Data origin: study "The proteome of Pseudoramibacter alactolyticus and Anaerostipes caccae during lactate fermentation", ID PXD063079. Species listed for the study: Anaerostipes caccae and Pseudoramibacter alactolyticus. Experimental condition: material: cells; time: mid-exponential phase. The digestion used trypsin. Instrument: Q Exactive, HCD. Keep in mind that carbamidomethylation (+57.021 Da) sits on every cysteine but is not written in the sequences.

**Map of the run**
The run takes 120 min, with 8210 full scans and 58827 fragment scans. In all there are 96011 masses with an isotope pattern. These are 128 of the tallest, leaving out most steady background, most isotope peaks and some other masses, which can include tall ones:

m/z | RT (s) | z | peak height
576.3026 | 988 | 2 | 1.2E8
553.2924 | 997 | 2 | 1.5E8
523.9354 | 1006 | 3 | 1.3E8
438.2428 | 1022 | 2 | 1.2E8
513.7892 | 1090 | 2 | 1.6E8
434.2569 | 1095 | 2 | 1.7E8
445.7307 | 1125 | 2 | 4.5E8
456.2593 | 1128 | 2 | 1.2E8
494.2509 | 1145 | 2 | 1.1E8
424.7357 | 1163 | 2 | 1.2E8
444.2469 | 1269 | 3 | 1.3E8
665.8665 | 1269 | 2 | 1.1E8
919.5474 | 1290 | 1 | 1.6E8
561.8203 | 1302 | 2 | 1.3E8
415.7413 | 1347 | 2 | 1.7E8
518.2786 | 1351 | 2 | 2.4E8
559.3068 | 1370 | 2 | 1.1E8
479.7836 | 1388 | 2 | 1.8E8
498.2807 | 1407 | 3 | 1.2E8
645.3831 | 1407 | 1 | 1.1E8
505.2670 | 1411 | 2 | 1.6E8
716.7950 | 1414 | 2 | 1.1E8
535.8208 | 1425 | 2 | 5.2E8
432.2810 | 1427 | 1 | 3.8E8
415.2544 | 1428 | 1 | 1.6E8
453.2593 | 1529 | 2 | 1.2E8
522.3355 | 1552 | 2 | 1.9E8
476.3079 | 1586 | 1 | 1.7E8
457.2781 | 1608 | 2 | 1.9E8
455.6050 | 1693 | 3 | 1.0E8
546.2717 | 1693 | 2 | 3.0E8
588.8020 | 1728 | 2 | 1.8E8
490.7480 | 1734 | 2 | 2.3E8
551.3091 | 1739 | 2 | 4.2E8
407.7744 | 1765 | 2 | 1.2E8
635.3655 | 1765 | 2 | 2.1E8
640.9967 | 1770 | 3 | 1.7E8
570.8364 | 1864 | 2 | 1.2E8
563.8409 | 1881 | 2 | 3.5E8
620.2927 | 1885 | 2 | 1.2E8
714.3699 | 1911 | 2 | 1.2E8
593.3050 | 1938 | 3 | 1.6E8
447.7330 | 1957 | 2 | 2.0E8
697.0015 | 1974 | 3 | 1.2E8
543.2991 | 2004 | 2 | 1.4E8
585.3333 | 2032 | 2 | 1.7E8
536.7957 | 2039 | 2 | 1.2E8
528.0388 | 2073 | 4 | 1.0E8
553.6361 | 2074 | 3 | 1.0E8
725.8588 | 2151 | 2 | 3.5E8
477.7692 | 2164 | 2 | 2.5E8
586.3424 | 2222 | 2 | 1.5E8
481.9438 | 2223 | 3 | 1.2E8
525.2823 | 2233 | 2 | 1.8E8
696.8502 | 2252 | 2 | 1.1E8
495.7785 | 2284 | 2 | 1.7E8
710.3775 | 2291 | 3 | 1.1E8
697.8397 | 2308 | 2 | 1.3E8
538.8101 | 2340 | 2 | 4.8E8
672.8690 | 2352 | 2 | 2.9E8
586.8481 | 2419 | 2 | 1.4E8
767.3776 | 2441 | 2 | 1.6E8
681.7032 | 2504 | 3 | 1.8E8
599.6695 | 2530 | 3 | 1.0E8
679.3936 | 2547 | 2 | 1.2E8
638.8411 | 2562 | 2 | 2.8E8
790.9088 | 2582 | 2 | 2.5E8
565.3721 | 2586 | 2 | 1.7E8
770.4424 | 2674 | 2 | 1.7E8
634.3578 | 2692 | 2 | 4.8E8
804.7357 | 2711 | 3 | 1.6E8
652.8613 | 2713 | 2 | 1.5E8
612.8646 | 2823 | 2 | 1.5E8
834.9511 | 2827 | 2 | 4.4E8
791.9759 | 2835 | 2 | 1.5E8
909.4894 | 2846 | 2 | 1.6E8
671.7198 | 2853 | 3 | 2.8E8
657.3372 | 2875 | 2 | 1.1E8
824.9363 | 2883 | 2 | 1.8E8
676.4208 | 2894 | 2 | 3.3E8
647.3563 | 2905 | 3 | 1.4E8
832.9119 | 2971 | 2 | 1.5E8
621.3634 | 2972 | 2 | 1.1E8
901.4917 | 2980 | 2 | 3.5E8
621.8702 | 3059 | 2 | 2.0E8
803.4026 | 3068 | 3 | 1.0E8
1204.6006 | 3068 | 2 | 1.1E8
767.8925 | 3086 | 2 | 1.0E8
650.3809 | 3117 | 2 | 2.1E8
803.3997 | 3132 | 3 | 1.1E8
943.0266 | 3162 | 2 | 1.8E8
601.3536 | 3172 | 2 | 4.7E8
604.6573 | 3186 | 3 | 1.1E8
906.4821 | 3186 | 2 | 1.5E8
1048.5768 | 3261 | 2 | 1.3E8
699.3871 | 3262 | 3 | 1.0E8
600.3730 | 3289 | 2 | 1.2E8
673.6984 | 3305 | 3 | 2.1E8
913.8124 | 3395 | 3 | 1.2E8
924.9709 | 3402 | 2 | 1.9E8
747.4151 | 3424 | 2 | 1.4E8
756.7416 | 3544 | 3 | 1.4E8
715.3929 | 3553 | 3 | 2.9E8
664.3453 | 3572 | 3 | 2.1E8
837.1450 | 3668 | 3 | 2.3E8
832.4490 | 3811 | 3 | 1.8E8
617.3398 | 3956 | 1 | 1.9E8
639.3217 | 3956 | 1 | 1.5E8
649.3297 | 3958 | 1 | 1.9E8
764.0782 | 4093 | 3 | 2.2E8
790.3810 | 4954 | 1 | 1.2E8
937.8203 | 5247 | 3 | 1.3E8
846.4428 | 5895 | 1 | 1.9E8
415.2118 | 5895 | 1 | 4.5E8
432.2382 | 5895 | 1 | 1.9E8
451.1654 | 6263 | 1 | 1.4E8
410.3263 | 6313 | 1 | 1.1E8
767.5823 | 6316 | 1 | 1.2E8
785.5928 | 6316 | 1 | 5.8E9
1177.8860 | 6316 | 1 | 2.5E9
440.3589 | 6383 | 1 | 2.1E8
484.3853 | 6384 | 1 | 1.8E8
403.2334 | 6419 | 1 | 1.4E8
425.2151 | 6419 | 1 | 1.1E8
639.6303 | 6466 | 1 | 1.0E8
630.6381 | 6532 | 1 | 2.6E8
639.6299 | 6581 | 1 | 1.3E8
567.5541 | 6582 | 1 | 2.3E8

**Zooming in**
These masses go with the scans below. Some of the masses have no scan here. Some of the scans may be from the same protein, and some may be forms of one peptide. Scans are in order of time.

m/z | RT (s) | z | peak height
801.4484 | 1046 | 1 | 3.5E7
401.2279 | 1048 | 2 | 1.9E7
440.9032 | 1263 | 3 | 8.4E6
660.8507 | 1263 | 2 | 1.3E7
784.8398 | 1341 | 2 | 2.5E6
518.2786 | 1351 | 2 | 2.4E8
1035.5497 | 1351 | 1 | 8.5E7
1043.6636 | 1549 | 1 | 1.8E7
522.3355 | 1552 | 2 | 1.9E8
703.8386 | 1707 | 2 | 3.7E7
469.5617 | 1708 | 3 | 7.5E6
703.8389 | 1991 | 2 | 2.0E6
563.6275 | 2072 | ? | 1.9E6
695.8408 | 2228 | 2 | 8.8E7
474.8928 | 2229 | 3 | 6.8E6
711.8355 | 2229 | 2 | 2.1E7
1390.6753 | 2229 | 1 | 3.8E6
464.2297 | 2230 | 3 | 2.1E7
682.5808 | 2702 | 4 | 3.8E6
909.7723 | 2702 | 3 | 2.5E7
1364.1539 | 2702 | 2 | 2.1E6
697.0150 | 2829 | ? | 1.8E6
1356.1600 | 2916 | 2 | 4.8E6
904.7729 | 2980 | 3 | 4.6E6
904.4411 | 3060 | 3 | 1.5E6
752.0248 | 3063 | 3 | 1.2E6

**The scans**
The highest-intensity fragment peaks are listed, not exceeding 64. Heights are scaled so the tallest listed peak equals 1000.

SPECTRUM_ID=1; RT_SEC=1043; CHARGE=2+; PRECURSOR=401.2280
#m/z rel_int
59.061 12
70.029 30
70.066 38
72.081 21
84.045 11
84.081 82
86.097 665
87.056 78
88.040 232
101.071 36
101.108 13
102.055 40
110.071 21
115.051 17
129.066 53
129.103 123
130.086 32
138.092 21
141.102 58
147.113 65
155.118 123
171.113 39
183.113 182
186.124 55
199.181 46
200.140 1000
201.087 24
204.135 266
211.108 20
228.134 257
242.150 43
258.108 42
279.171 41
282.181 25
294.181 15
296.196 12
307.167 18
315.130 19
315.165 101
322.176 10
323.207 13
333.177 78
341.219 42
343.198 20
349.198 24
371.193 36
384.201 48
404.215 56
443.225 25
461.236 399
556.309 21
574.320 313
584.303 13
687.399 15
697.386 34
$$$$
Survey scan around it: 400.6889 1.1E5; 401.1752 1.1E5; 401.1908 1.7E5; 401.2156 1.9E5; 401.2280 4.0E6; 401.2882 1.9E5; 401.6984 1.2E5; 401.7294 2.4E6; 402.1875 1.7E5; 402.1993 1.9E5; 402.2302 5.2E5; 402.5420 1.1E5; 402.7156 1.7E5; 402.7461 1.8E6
Matches: {"NLIGAEGK": 0.99}
From: Acyl-CoA dehydrogenase, C-terminal domain protein (ANACAC_01346, B0MCQ4, Anaerostipes caccae)
Identified fragments:
mz,ion
84.045,immonium E-H2O
84.081,immonium K-NH3
86.097,immonium L/I
87.056,a1
101.071,internal GA-CO
101.108,immonium K
102.055,immonium E
129.066,internal GA
129.103,y1-H2O
130.086,y1-NH3
147.113,y1
171.113,internal IG
186.124,y2-H2O
200.140,a2
201.087,internal AE
204.135,y2
211.108,b2-NH3
228.134,b2
242.150,internal IGA
258.108,internal GAE
315.130,internal GAEG
315.165,y3-H2O
323.207,b3-H2O
333.177,y3
341.219,b3
371.193,internal IGAE
404.215,y4
443.225,y5-H2O
461.236,y5
556.309,y6-H2O
574.320,y6
687.399,y7

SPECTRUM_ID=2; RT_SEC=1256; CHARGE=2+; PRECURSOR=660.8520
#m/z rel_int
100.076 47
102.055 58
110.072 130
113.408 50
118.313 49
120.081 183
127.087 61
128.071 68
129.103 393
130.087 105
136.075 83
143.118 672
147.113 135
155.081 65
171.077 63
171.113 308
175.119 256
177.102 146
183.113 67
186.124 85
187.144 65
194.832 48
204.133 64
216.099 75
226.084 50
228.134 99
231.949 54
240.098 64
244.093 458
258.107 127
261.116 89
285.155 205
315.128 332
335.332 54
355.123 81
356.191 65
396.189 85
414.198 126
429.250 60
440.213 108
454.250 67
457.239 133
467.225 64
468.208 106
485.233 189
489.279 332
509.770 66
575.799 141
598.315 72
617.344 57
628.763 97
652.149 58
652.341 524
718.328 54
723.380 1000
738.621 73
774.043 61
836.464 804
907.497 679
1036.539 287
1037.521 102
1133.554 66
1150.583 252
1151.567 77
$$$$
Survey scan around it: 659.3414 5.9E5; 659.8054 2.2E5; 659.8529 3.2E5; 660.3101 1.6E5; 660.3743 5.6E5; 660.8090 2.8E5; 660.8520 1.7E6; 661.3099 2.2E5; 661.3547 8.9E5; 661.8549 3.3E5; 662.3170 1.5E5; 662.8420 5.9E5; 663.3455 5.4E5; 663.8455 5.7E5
Matches: {"GINEAIAYGKER": 0.99}
From: Acyl-CoA dehydrogenase, C-terminal domain protein (ANACAC_01346, B0MCQ4, Anaerostipes caccae)
Identified fragments:
mz,ion
102.055,immonium E
136.075,immonium Y
143.118,a2
171.113,b2
175.119,y1
186.124,internal GK
216.099,internal NE-CO
228.134,internal IN
244.093,internal NE
285.155,b3
315.128,internal NEA
396.189,b4-H2O
414.198,b4
454.250,y8²⁺
457.239,a5
467.225,b5-H2O
468.208,b5-NH3
485.233,b5
489.279,y4
509.770,y9-H2O²⁺
575.799,y10²⁺
598.315,b6
652.341,y5
723.380,y6
836.464,y7
907.497,y8
1036.539,y9
1133.554,y10-NH3
1150.583,y10

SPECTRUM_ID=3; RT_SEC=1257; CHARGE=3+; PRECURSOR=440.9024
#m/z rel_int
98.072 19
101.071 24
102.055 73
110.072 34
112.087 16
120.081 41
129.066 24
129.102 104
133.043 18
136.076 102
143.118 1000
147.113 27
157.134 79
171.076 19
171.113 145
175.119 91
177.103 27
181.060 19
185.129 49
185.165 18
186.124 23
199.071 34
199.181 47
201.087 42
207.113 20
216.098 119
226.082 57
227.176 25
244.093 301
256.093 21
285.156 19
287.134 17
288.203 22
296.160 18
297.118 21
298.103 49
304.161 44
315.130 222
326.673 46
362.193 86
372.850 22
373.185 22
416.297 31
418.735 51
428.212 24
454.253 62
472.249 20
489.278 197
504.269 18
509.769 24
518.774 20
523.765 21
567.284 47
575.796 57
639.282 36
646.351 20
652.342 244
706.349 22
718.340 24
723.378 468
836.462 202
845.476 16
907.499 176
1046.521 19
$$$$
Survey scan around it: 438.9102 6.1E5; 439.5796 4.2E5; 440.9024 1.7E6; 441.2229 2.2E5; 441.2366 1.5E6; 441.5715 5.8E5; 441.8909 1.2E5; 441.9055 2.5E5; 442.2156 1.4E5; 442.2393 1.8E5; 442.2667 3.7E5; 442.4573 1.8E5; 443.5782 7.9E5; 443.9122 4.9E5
The same neutral mass as scan 2, in a different charge state and at about the same time. Shared peaks include that scan's y1, y4, y5, y6, y7, y8, y8²⁺ and y10²⁺.
Matches: {"GINEAIAYGKER": 0.99}
From: Acyl-CoA dehydrogenase, C-terminal domain protein (ANACAC_01346, B0MCQ4, Anaerostipes caccae)
Identified fragments:
mz,ion
102.055,immonium E
112.087,immonium R-NH3
136.076,immonium Y
143.118,a2
157.134,internal AI-CO
171.113,b2
175.119,y1
185.129,internal AI
186.124,internal GK
201.087,internal EA
216.098,internal NE-CO
226.082,internal NE-H2O
244.093,internal NE
285.156,b3
287.134,y2-NH3
297.118,internal NEA-H2O
304.161,y2
315.130,internal NEA
326.673,y5²⁺
362.193,y6²⁺
418.735,y7²⁺
428.212,internal INEA
454.253,y8²⁺
472.249,y4-NH3
489.278,y4
509.769,y9-H2O²⁺
518.774,y9²⁺
567.284,y10-NH3²⁺
575.796,y10²⁺
652.342,y5
706.349,y6-NH3
723.378,y6
836.462,y7
907.499,y8

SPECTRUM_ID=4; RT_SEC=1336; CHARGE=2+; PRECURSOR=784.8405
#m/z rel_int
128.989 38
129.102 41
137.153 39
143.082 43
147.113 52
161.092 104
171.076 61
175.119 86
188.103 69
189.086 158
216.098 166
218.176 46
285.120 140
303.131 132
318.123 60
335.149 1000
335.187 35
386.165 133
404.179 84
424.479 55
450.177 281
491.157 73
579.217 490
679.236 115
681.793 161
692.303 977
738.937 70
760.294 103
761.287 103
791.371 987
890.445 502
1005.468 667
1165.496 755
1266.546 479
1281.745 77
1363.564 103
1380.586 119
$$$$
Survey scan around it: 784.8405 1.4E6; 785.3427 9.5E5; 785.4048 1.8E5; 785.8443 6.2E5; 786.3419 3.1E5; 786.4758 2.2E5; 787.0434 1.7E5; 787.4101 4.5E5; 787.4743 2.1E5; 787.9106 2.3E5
Matches: {"TSNTCDVVLEDCR": 0.99}
From: Acyl-CoA dehydrogenase, C-terminal domain protein (ANACAC_01346, B0MCQ4, Anaerostipes caccae)
Identified fragments:
mz,ion
161.092,a2
171.076,b2-H2O
175.119,y1
188.103,internal NT-CO
189.086,b2
216.098,internal NT
285.120,b3-H2O
303.131,b3
318.123,y2-NH3
335.149,y2
386.165,b4-H2O
404.179,b4
450.177,y3
491.157,internal NTCD
579.217,y4
679.236,b6
681.793,y11-H2O²⁺
692.303,y5
760.294,b7-H2O
791.371,y6
890.445,y7
1005.468,y8
1165.496,y9
1266.546,y10
1363.564,y11-NH3
1380.586,y11

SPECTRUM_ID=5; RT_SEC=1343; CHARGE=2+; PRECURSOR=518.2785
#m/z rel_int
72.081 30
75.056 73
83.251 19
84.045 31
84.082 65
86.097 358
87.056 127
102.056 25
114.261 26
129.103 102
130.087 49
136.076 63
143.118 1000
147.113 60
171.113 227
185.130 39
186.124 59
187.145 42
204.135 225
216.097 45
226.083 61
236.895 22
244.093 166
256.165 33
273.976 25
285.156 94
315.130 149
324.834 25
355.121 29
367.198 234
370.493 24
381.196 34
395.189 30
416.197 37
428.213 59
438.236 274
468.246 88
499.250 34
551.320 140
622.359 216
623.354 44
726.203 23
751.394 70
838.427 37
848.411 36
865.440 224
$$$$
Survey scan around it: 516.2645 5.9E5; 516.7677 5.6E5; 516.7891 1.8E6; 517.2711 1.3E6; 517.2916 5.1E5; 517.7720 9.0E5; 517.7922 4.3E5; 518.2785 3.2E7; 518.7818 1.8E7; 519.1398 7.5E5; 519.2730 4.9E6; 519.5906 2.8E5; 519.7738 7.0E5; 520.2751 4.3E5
Relative to scan 3, the neutral mass is about 285.14 Da lighter. Recurring here: scan 3's b2 and b3. Moved by the same mass: that scan's y4 to 204.135 (y2 here), y5 to 367.198 (y3 here), y6 to 438.236 (y4 here), y7 to 551.320 (y5 here), y8 to 622.359 (y6 here).
Matches: {"GINEAIAYGK": 0.99}
From: Acyl-CoA dehydrogenase, C-terminal domain protein (ANACAC_01346, B0MCQ4, Anaerostipes caccae)
Identified fragments:
mz,ion
84.045,immonium E-H2O
84.082,immonium K-NH3
86.097,immonium L/I
87.056,immonium N
102.056,immonium E
129.103,y1-H2O
130.087,y1-NH3
136.076,immonium Y
143.118,a2
147.113,y1
171.113,b2
185.130,internal AI
186.124,y2-H2O
204.135,y2
216.097,internal NE-CO
226.083,internal NE-H2O
244.093,internal NE
256.165,internal AIA
285.156,b3
315.130,internal NEA
367.198,y3
428.213,internal INEA
438.236,y4
551.320,y5
622.359,y6
751.394,y7
848.411,y8-NH3
865.440,y8

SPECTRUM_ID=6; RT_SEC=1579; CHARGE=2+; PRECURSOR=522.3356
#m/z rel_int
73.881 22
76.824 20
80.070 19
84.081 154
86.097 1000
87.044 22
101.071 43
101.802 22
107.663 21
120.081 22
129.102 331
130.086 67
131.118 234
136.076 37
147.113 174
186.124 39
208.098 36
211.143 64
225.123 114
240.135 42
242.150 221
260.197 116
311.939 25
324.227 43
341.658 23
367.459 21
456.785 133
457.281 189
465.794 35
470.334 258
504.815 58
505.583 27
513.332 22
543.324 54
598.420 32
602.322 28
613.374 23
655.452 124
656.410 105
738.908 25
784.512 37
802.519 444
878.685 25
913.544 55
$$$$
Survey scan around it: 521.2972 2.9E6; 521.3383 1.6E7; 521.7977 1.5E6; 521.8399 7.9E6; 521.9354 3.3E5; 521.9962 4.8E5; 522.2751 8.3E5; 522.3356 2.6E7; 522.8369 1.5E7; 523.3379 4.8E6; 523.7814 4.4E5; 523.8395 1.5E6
Matches: {"IQFGKPIIK": 0.99}
From: Acyl-CoA dehydrogenase, C-terminal domain protein (ANACAC_01346, B0MCQ4, Anaerostipes caccae)
Identified fragments:
mz,ion
84.081,immonium K-NH3
86.097,immonium L/I
101.071,immonium Q
120.081,immonium F
129.102,y1-H2O
130.086,y1-NH3
147.113,y1
186.124,internal GK
211.143,internal PI
225.123,b2-NH3
242.150,b2
260.197,y2
324.227,internal PII
457.281,y8-NH3²⁺
465.794,y8²⁺
470.334,y4
513.332,precursor-H2O²⁺
655.452,y6
802.519,y7
913.544,y8-NH3

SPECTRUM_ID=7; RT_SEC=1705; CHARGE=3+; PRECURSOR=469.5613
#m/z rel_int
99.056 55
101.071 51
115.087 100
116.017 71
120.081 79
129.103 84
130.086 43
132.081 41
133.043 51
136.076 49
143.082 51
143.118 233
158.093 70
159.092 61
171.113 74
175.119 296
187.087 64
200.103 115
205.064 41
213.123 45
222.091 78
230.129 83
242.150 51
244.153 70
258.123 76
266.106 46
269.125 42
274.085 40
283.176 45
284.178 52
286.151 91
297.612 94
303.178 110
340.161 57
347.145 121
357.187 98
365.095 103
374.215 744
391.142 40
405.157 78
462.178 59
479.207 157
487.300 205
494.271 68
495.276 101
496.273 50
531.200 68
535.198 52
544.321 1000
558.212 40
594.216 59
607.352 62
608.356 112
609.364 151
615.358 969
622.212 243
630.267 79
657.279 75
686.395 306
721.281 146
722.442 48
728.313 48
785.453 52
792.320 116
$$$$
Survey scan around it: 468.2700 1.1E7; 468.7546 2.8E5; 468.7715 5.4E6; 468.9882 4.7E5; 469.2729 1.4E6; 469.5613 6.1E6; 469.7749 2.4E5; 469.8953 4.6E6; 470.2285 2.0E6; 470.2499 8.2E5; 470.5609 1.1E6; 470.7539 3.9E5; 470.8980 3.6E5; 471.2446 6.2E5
Matches: {"AWM[Oxidation]GCVAAGIAQR": 0.99}
From: Acyl-CoA dehydrogenase, C-terminal domain protein (ANACAC_01346, B0MCQ4, Anaerostipes caccae)
Identified fragments:
mz,ion
101.071,immonium Q
115.087,internal AA-CO
133.043,immonium C(cam)
143.082,internal AA
143.118,internal VA-CO
158.093,y1-NH3
159.092,immonium W
171.113,internal VA
175.119,y1
200.103,internal AQ
205.064,internal M[Oxidation]G
230.129,a2
242.150,internal VAA
244.153,y4²⁺
258.123,b2
286.151,y2-NH3
303.178,y2
357.187,y3-NH3
365.095,internal M[Oxidation]GC
374.215,y3
391.142,internal WM[Oxidation]G
405.157,b3
462.178,b4
487.300,y4
544.321,y5
558.212,b5-CH4SO
594.216,a5
615.358,y6
622.212,b5
657.279,b6-CH4SO
686.395,y7
721.281,b6
792.320,b7

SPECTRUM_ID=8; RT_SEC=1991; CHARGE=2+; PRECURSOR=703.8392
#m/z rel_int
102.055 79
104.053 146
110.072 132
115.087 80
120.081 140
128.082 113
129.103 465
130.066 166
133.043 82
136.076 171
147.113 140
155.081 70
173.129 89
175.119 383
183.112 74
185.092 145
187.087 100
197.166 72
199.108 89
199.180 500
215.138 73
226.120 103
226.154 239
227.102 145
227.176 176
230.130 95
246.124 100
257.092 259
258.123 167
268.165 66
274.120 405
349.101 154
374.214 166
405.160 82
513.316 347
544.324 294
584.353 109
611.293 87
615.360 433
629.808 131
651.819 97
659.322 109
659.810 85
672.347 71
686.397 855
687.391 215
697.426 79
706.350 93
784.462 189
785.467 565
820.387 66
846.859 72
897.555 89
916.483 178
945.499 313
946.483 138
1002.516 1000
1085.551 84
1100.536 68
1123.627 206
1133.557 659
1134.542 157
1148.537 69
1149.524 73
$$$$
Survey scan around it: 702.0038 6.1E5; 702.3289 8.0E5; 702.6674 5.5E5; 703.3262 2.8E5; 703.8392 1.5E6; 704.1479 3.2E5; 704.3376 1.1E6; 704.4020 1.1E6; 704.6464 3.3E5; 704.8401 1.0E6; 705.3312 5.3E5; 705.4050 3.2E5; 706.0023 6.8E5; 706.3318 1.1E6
Same neutral mass as scan 7, at another charge, but 5 min later. A modification may sit on another residue here, which would move the fragments between the two sites. Recurring here: scan 7's b3, y1, y3, y5, y6 and y7.
Matches: {"AW[Oxidation]MGCVAAGIAQR": 0.65, "AWM[Oxidation]GCVAAGIAQR": 0.35}
From: Acyl-CoA dehydrogenase, C-terminal domain protein (ANACAC_01346, B0MCQ4, Anaerostipes caccae)
Identified fragments, taking the likeliest candidate:
mz,ion
104.053,immonium M
133.043,immonium C(cam)
175.119,y1
246.124,a2
274.120,b2
349.101,internal MGC
374.214,y3
405.160,b3
544.324,y5
615.360,y6
659.810,y12-NH3²⁺
686.397,y7
785.467,y8
945.499,y9
1002.516,y10
1133.557,y11

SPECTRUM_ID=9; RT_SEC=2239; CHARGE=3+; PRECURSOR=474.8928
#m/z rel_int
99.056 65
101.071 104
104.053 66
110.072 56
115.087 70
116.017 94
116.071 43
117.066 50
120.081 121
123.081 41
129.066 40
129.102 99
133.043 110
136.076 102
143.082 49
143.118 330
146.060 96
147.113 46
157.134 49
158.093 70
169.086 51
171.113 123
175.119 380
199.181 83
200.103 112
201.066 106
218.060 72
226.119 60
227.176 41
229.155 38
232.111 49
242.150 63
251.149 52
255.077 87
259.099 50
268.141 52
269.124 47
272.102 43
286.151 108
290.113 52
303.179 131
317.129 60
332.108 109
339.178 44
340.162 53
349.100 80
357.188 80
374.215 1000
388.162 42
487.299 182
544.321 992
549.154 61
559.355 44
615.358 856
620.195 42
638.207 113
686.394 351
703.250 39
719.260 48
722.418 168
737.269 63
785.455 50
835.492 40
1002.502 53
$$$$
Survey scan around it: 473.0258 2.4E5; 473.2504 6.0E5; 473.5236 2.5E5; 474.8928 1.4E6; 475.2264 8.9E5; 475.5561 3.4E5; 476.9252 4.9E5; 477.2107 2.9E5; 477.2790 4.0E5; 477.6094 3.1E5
Compared with scan 7, the neutral mass is about 15.99 Da heavier. Recurring here: that scan's y1, y2, y3, y4, y5, y6 and y7. Moved by the same mass: that scan's b5 to 638.207, b6 to 737.269.
Matches: {"AW[Dioxidation]MGCVAAGIAQR": 0.85}
From: Acyl-CoA dehydrogenase, C-terminal domain protein (ANACAC_01346, B0MCQ4, Anaerostipes caccae)
Identified fragments:
mz,ion
101.071,immonium Q
104.053,immonium M
115.087,internal AA-CO
129.066,internal AG
133.043,immonium C(cam)
143.082,internal AA
143.118,internal VA-CO
158.093,y1-NH3
171.113,internal VA
175.119,y1
200.103,internal AQ
218.060,internal GC
242.150,internal VAA
272.102,b2-H2O
286.151,y2-NH3
290.113,b2
303.179,y2
317.129,internal GCV
349.100,internal MGC
357.188,y3-NH3
374.215,y3
388.162,internal GCVA
487.299,y4
544.321,y5
615.358,y6
620.195,b5-H2O
638.207,b5
686.394,y7
719.260,b6-H2O
737.269,b6

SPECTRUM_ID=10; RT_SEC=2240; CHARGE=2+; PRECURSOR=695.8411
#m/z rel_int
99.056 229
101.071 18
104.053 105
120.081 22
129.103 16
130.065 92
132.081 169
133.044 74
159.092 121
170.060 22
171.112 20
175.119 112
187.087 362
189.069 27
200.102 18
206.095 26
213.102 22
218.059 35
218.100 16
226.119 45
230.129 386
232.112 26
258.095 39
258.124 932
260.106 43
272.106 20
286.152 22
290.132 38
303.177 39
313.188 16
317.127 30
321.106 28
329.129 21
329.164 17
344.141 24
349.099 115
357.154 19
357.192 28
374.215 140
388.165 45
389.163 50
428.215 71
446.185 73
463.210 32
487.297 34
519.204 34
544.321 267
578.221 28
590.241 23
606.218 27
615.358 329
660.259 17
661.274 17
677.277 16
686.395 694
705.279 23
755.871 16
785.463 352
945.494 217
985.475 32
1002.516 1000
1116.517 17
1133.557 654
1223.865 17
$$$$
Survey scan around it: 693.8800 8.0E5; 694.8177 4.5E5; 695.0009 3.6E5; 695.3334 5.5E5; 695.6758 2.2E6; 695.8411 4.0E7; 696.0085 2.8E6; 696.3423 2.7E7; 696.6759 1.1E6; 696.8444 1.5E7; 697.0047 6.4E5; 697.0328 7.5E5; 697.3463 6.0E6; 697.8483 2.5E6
Relative to scan 7, this peptide measures about 15.99 Da lighter. The peaks in common include that scan's b2, y1, y2, y3, y4, y5, y6 and y7. Shifted by that mass: scan 7's b3 to 389.163, b4 to 446.185, b5 to 606.218, b6 to 705.279.
Matches: {"AWMGCVAAGIAQR": 0.99}
From: Acyl-CoA dehydrogenase, C-terminal domain protein (ANACAC_01346, B0MCQ4, Anaerostipes caccae)
Identified fragments:
mz,ion
101.071,immonium Q
104.053,immonium M
133.044,immonium C(cam)
159.092,immonium W
171.112,internal VA
175.119,y1
189.069,internal MG
200.102,internal AQ
218.059,internal GC
230.129,a2
232.112,internal CV-CO
258.124,b2
260.106,internal CV
286.152,y2-NH3
303.177,y2
313.188,internal IAQ
317.127,internal GCV
349.099,internal MGC
357.192,y3-NH3
374.215,y3
388.165,internal GCVA
389.163,b3
446.185,b4
487.297,y4
544.321,y5
578.221,a5
606.218,b5
615.358,y6
686.395,y7
705.279,b6
785.463,y8
945.494,y9
1002.516,y10
1133.557,y11

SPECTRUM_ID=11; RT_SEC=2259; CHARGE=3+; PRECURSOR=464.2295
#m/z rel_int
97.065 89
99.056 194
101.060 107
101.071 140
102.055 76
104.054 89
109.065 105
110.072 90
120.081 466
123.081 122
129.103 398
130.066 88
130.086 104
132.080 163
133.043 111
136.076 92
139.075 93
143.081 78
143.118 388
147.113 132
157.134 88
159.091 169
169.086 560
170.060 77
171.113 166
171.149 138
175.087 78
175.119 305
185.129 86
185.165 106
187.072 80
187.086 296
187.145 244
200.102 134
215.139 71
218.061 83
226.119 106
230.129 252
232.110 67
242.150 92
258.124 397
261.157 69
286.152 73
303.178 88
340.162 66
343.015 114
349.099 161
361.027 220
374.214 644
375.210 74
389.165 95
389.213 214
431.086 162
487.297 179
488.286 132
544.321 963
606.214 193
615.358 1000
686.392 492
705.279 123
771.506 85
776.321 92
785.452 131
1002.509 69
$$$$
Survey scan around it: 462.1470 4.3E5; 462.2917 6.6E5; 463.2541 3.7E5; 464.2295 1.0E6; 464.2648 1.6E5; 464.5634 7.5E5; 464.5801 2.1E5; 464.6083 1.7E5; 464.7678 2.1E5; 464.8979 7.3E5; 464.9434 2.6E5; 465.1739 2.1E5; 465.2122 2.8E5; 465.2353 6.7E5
The same neutral mass as scan 10, at another charge and at about the same time. The peaks in common include scan 10's y2, y3, y4, y5, y6, y7, y8 and y10.
Matches: {"AWMGCVAAGIAQR": 0.99}
From: Acyl-CoA dehydrogenase, C-terminal domain protein (ANACAC_01346, B0MCQ4, Anaerostipes caccae)
Identified fragments:
mz,ion
101.071,immonium Q
104.054,immonium M
133.043,immonium C(cam)
143.081,internal AA
143.118,internal VA-CO
157.134,internal IA-CO
159.091,immonium W
171.113,internal VA
175.119,y1
185.129,internal IA
200.102,internal AQ
218.061,internal GC
230.129,a2
242.150,internal VAA
258.124,b2
286.152,y2-NH3
303.178,y2
349.099,internal MGC
374.214,y3
389.165,b3
487.297,y4
544.321,y5
606.214,b5
615.358,y6
686.392,y7
705.279,b6
776.321,b7
785.452,y8
1002.509,y10

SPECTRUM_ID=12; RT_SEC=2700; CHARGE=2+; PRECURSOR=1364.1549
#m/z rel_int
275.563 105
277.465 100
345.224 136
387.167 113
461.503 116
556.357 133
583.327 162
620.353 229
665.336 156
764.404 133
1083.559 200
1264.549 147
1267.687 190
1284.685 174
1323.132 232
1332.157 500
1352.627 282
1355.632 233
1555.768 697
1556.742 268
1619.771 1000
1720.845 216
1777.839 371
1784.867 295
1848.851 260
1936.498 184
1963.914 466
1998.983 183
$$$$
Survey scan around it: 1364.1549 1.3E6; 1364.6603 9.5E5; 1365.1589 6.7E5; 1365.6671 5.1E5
Matches: {"GISM[Oxidation]FLVDAGTPGLSTGNEEDKM[Oxidation]GIR": 0.90}
From: Acyl-CoA dehydrogenase, C-terminal domain protein (ANACAC_01346, B0MCQ4, Anaerostipes caccae)
Identified fragments:
mz,ion
345.224,y3
387.167,b4-H2O
556.357,y5-CH4SO
620.353,y5
665.336,b6
764.404,b7
1332.157,precursor-CH4SO²⁺
1352.627,y12
1355.632,precursor-NH3²⁺
1555.768,y15-CH4SO
1619.771,y15
1720.845,y16
1777.839,y17
1848.851,y18
1963.914,y19
1998.983,y20-CH4SO

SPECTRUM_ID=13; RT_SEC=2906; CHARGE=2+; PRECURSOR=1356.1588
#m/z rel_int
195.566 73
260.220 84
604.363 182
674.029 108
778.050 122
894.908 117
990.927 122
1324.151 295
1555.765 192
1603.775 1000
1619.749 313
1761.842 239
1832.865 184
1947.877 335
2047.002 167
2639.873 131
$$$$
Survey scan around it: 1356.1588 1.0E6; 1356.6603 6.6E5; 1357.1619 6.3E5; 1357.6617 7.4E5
Relative to scan 12, the neutral mass is about 15.99 Da lighter. Moved by the same mass: scan 12's y5 to 604.363, y15 to 1603.775, y17 to 1761.842, y18 to 1832.865.
Matches: {"GISM[Oxidation]FLVDAGTPGLSTGNEEDKMGIR": 0.60}
From: Acyl-CoA dehydrogenase, C-terminal domain protein (ANACAC_01346, B0MCQ4, Anaerostipes caccae), if the peptide is right
Identified fragments:
mz,ion
604.363,y5
1324.151,precursor-CH4SO²⁺
1603.775,y15
1761.842,y17
1832.865,y18
1947.877,y19
2047.002,y20

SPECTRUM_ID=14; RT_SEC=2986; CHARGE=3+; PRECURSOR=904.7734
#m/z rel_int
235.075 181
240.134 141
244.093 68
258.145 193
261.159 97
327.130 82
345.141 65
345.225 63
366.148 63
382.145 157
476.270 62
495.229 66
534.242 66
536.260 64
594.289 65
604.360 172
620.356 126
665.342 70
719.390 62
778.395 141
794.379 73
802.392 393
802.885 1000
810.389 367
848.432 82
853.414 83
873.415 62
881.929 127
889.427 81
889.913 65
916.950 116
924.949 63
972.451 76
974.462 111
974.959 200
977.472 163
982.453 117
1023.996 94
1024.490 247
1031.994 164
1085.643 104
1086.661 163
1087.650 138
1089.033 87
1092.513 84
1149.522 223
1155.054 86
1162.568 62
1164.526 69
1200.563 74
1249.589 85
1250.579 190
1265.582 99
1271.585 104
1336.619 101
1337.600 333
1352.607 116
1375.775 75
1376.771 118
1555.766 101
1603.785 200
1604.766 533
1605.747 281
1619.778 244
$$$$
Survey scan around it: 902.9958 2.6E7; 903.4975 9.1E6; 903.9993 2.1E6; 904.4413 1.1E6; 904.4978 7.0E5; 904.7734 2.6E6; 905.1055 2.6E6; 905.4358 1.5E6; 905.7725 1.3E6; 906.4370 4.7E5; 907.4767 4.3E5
Relative to scan 12, this peptide measures about 15.00 Da lighter. Shared peaks include that scan's b6 and y3. Shifted by that mass: scan 12's y15 to 1604.766.
Matches: {"GISM[Oxidation]FLVDAGTPGLSTGN[Deamidated]EEDKMGIR": 0.99}
From: Acyl-CoA dehydrogenase, C-terminal domain protein (ANACAC_01346, B0MCQ4, Anaerostipes caccae)
Identified fragments:
mz,ion
235.075,internal SM[Oxidation]
240.134,b3-H2O
244.093,internal DAG
258.145,b3
261.159,internal FL
345.141,internal DAGT
345.225,y3
382.145,internal SM[Oxidation]F
476.270,y4
495.229,internal ISM[Oxidation]F
534.242,b5-H2O
604.360,y5
665.342,b6
719.390,y6
794.379,y15-NH3²⁺
802.885,y15²⁺
848.432,y7
853.414,y16²⁺
873.415,y17-NH3²⁺
881.929,y17²⁺
974.959,y19²⁺
977.472,y8
1024.490,y20²⁺
1092.513,y9
1149.522,y10
1250.579,y11
1271.585,y24²⁺
1337.600,y12
1604.766,y15

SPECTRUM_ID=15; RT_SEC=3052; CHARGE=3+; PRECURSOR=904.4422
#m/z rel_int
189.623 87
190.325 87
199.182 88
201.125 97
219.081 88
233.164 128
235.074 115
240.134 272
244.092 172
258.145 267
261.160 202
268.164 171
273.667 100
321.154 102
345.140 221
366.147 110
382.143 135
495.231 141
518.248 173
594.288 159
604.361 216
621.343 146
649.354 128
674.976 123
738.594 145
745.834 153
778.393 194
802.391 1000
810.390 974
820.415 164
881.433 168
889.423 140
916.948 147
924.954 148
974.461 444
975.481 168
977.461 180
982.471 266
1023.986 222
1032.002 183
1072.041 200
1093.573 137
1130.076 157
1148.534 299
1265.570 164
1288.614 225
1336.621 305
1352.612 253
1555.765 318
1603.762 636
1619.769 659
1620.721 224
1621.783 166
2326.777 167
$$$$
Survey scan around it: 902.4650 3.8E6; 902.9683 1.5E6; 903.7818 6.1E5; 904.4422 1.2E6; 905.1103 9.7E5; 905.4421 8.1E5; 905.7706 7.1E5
Against scan 12, the neutral mass is about 15.99 Da lighter. Moved by the same mass: scan 12's y5 to 604.361, y12 to 1336.621, y15 to 1603.762.
Matches: {"GISM[Oxidation]FLVDAGTPGLSTGNEEDKMGIR": 0.90}
From: Acyl-CoA dehydrogenase, C-terminal domain protein (ANACAC_01346, B0MCQ4, Anaerostipes caccae)
Identified fragments:
mz,ion
240.134,b3-H2O
244.092,internal DAG
258.145,b3
268.164,internal PGL
345.140,internal DAGT
382.143,internal SM[Oxidation]F
495.231,internal ISM[Oxidation]F
604.361,y5
802.391,y15²⁺
881.433,y17²⁺
916.948,y18²⁺
974.461,y19²⁺
977.461,y8
1023.986,y20²⁺
1072.041,y21-NH3²⁺
1148.534,y10
1336.621,y12
1603.762,y15

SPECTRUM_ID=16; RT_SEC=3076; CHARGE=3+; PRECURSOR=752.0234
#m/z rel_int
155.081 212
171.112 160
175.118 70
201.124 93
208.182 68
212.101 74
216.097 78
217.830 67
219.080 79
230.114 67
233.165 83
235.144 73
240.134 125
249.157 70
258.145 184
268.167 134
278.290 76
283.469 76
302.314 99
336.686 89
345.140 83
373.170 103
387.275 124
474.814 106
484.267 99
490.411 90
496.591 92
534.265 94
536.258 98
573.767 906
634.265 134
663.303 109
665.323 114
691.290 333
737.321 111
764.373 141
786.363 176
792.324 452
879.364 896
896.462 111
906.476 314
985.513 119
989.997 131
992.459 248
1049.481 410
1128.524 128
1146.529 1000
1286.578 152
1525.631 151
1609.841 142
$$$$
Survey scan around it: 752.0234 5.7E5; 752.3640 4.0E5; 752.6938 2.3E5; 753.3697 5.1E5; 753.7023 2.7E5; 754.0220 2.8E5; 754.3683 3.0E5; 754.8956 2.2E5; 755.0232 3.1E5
Relative to scan 15, this peptide measures about 457.26 Da lighter. Recurring here: scan 15's b3. Shifted by that mass, divided by the ion's charge: that scan's y10 to 691.290 (y6 here), y12 to 879.364 (y8 here), y15 to 1146.529 (y11 here), y15²⁺ to 573.767 (y11²⁺ here).
Matches: {"GISM[Oxidation]FLVDAGTPGLSTGNEEDK": 0.90}
From: Acyl-CoA dehydrogenase, C-terminal domain protein (ANACAC_01346, B0MCQ4, Anaerostipes caccae)
Identified fragments:
mz,ion
155.081,internal PG
171.112,b2
201.124,internal IS
212.101,internal AGT-H2O
230.114,internal AGT
240.134,b3-H2O
258.145,b3
268.167,internal PGL
345.140,internal DAGT
373.170,y3-H2O
573.767,y11²⁺
634.265,y5
665.323,b6
691.290,y6
737.321,y15-NH3²⁺
786.363,y16-H2O²⁺
792.324,y7
879.364,y8
992.459,y9
1049.481,y10
1128.524,y11-H2O
1146.529,y11
1286.578,y13-H2O

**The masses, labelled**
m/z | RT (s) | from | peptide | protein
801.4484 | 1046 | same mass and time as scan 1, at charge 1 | NLIGAEGK | Acyl-CoA dehydrogenase, C-terminal domain protein (B0MCQ4)
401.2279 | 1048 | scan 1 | NLIGAEGK | Acyl-CoA dehydrogenase, C-terminal domain protein (B0MCQ4)
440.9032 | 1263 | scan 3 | GINEAIAYGKER | Acyl-CoA dehydrogenase, C-terminal domain protein (B0MCQ4)
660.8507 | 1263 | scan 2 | GINEAIAYGKER | Acyl-CoA dehydrogenase, C-terminal domain protein (B0MCQ4)
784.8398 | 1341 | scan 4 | TSNTCDVVLEDCR | Acyl-CoA dehydrogenase, C-terminal domain protein (B0MCQ4)
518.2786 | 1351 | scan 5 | GINEAIAYGK | Acyl-CoA dehydrogenase, C-terminal domain protein (B0MCQ4)
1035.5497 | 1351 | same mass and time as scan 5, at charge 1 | GINEAIAYGK | Acyl-CoA dehydrogenase, C-terminal domain protein (B0MCQ4)
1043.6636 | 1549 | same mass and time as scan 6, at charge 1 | IQFGKPIIK | Acyl-CoA dehydrogenase, C-terminal domain protein (B0MCQ4)
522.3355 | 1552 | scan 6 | IQFGKPIIK | Acyl-CoA dehydrogenase, C-terminal domain protein (B0MCQ4)
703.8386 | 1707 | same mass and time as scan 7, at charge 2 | AWM[Oxidation]GCVAAGIAQR | Acyl-CoA dehydrogenase, C-terminal domain protein (B0MCQ4)
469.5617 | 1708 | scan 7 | AWM[Oxidation]GCVAAGIAQR | Acyl-CoA dehydrogenase, C-terminal domain protein (B0MCQ4)
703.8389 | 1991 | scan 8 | AW[Oxidation]MGCVAAGIAQR (site uncertain) | Acyl-CoA dehydrogenase, C-terminal domain protein (B0MCQ4)
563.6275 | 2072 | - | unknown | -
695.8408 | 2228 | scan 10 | AWMGCVAAGIAQR | Acyl-CoA dehydrogenase, C-terminal domain protein (B0MCQ4)
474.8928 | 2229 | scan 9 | AW[Dioxidation]MGCVAAGIAQR | Acyl-CoA dehydrogenase, C-terminal domain protein (B0MCQ4)
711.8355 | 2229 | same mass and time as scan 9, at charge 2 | AW[Dioxidation]MGCVAAGIAQR | Acyl-CoA dehydrogenase, C-terminal domain protein (B0MCQ4)
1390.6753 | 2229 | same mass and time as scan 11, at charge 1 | AWMGCVAAGIAQR | Acyl-CoA dehydrogenase, C-terminal domain protein (B0MCQ4)
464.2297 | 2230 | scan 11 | AWMGCVAAGIAQR | Acyl-CoA dehydrogenase, C-terminal domain protein (B0MCQ4)
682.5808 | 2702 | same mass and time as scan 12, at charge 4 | GISM[Oxidation]FLVDAGTPGLSTGNEEDKM[Oxidation]GIR | Acyl-CoA dehydrogenase, C-terminal domain protein (B0MCQ4)
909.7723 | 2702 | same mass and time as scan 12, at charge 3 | GISM[Oxidation]FLVDAGTPGLSTGNEEDKM[Oxidation]GIR | Acyl-CoA dehydrogenase, C-terminal domain protein (B0MCQ4)
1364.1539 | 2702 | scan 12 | GISM[Oxidation]FLVDAGTPGLSTGNEEDKM[Oxidation]GIR | Acyl-CoA dehydrogenase, C-terminal domain protein (B0MCQ4)
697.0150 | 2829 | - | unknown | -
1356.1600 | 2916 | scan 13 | GISM[Oxidation]FLVDAGTPGLSTGNEEDKMGIR (uncertain) | Acyl-CoA dehydrogenase, C-terminal domain protein (B0MCQ4), if the peptide is right
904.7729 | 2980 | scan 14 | GISM[Oxidation]FLVDAGTPGLSTGN[Deamidated]EEDKMGIR | Acyl-CoA dehydrogenase, C-terminal domain protein (B0MCQ4)
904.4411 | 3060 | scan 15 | GISM[Oxidation]FLVDAGTPGLSTGNEEDKMGIR | Acyl-CoA dehydrogenase, C-terminal domain protein (B0MCQ4)
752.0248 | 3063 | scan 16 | GISM[Oxidation]FLVDAGTPGLSTGNEEDK | Acyl-CoA dehydrogenase, C-terminal domain protein (B0MCQ4)

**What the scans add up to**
- Scans 1, 2, 3, 4, 5, 6, 7, 8, 9, 10, 11, 12, 14, 15 and 16: 8 peptides of Acyl-CoA dehydrogenase, C-terminal domain protein (ANACAC_01346, B0MCQ4, Anaerostipes caccae). These scans cover residues 178-216, 221-228 and 242-275 of its 378 residues. Scan 13 may belong here too.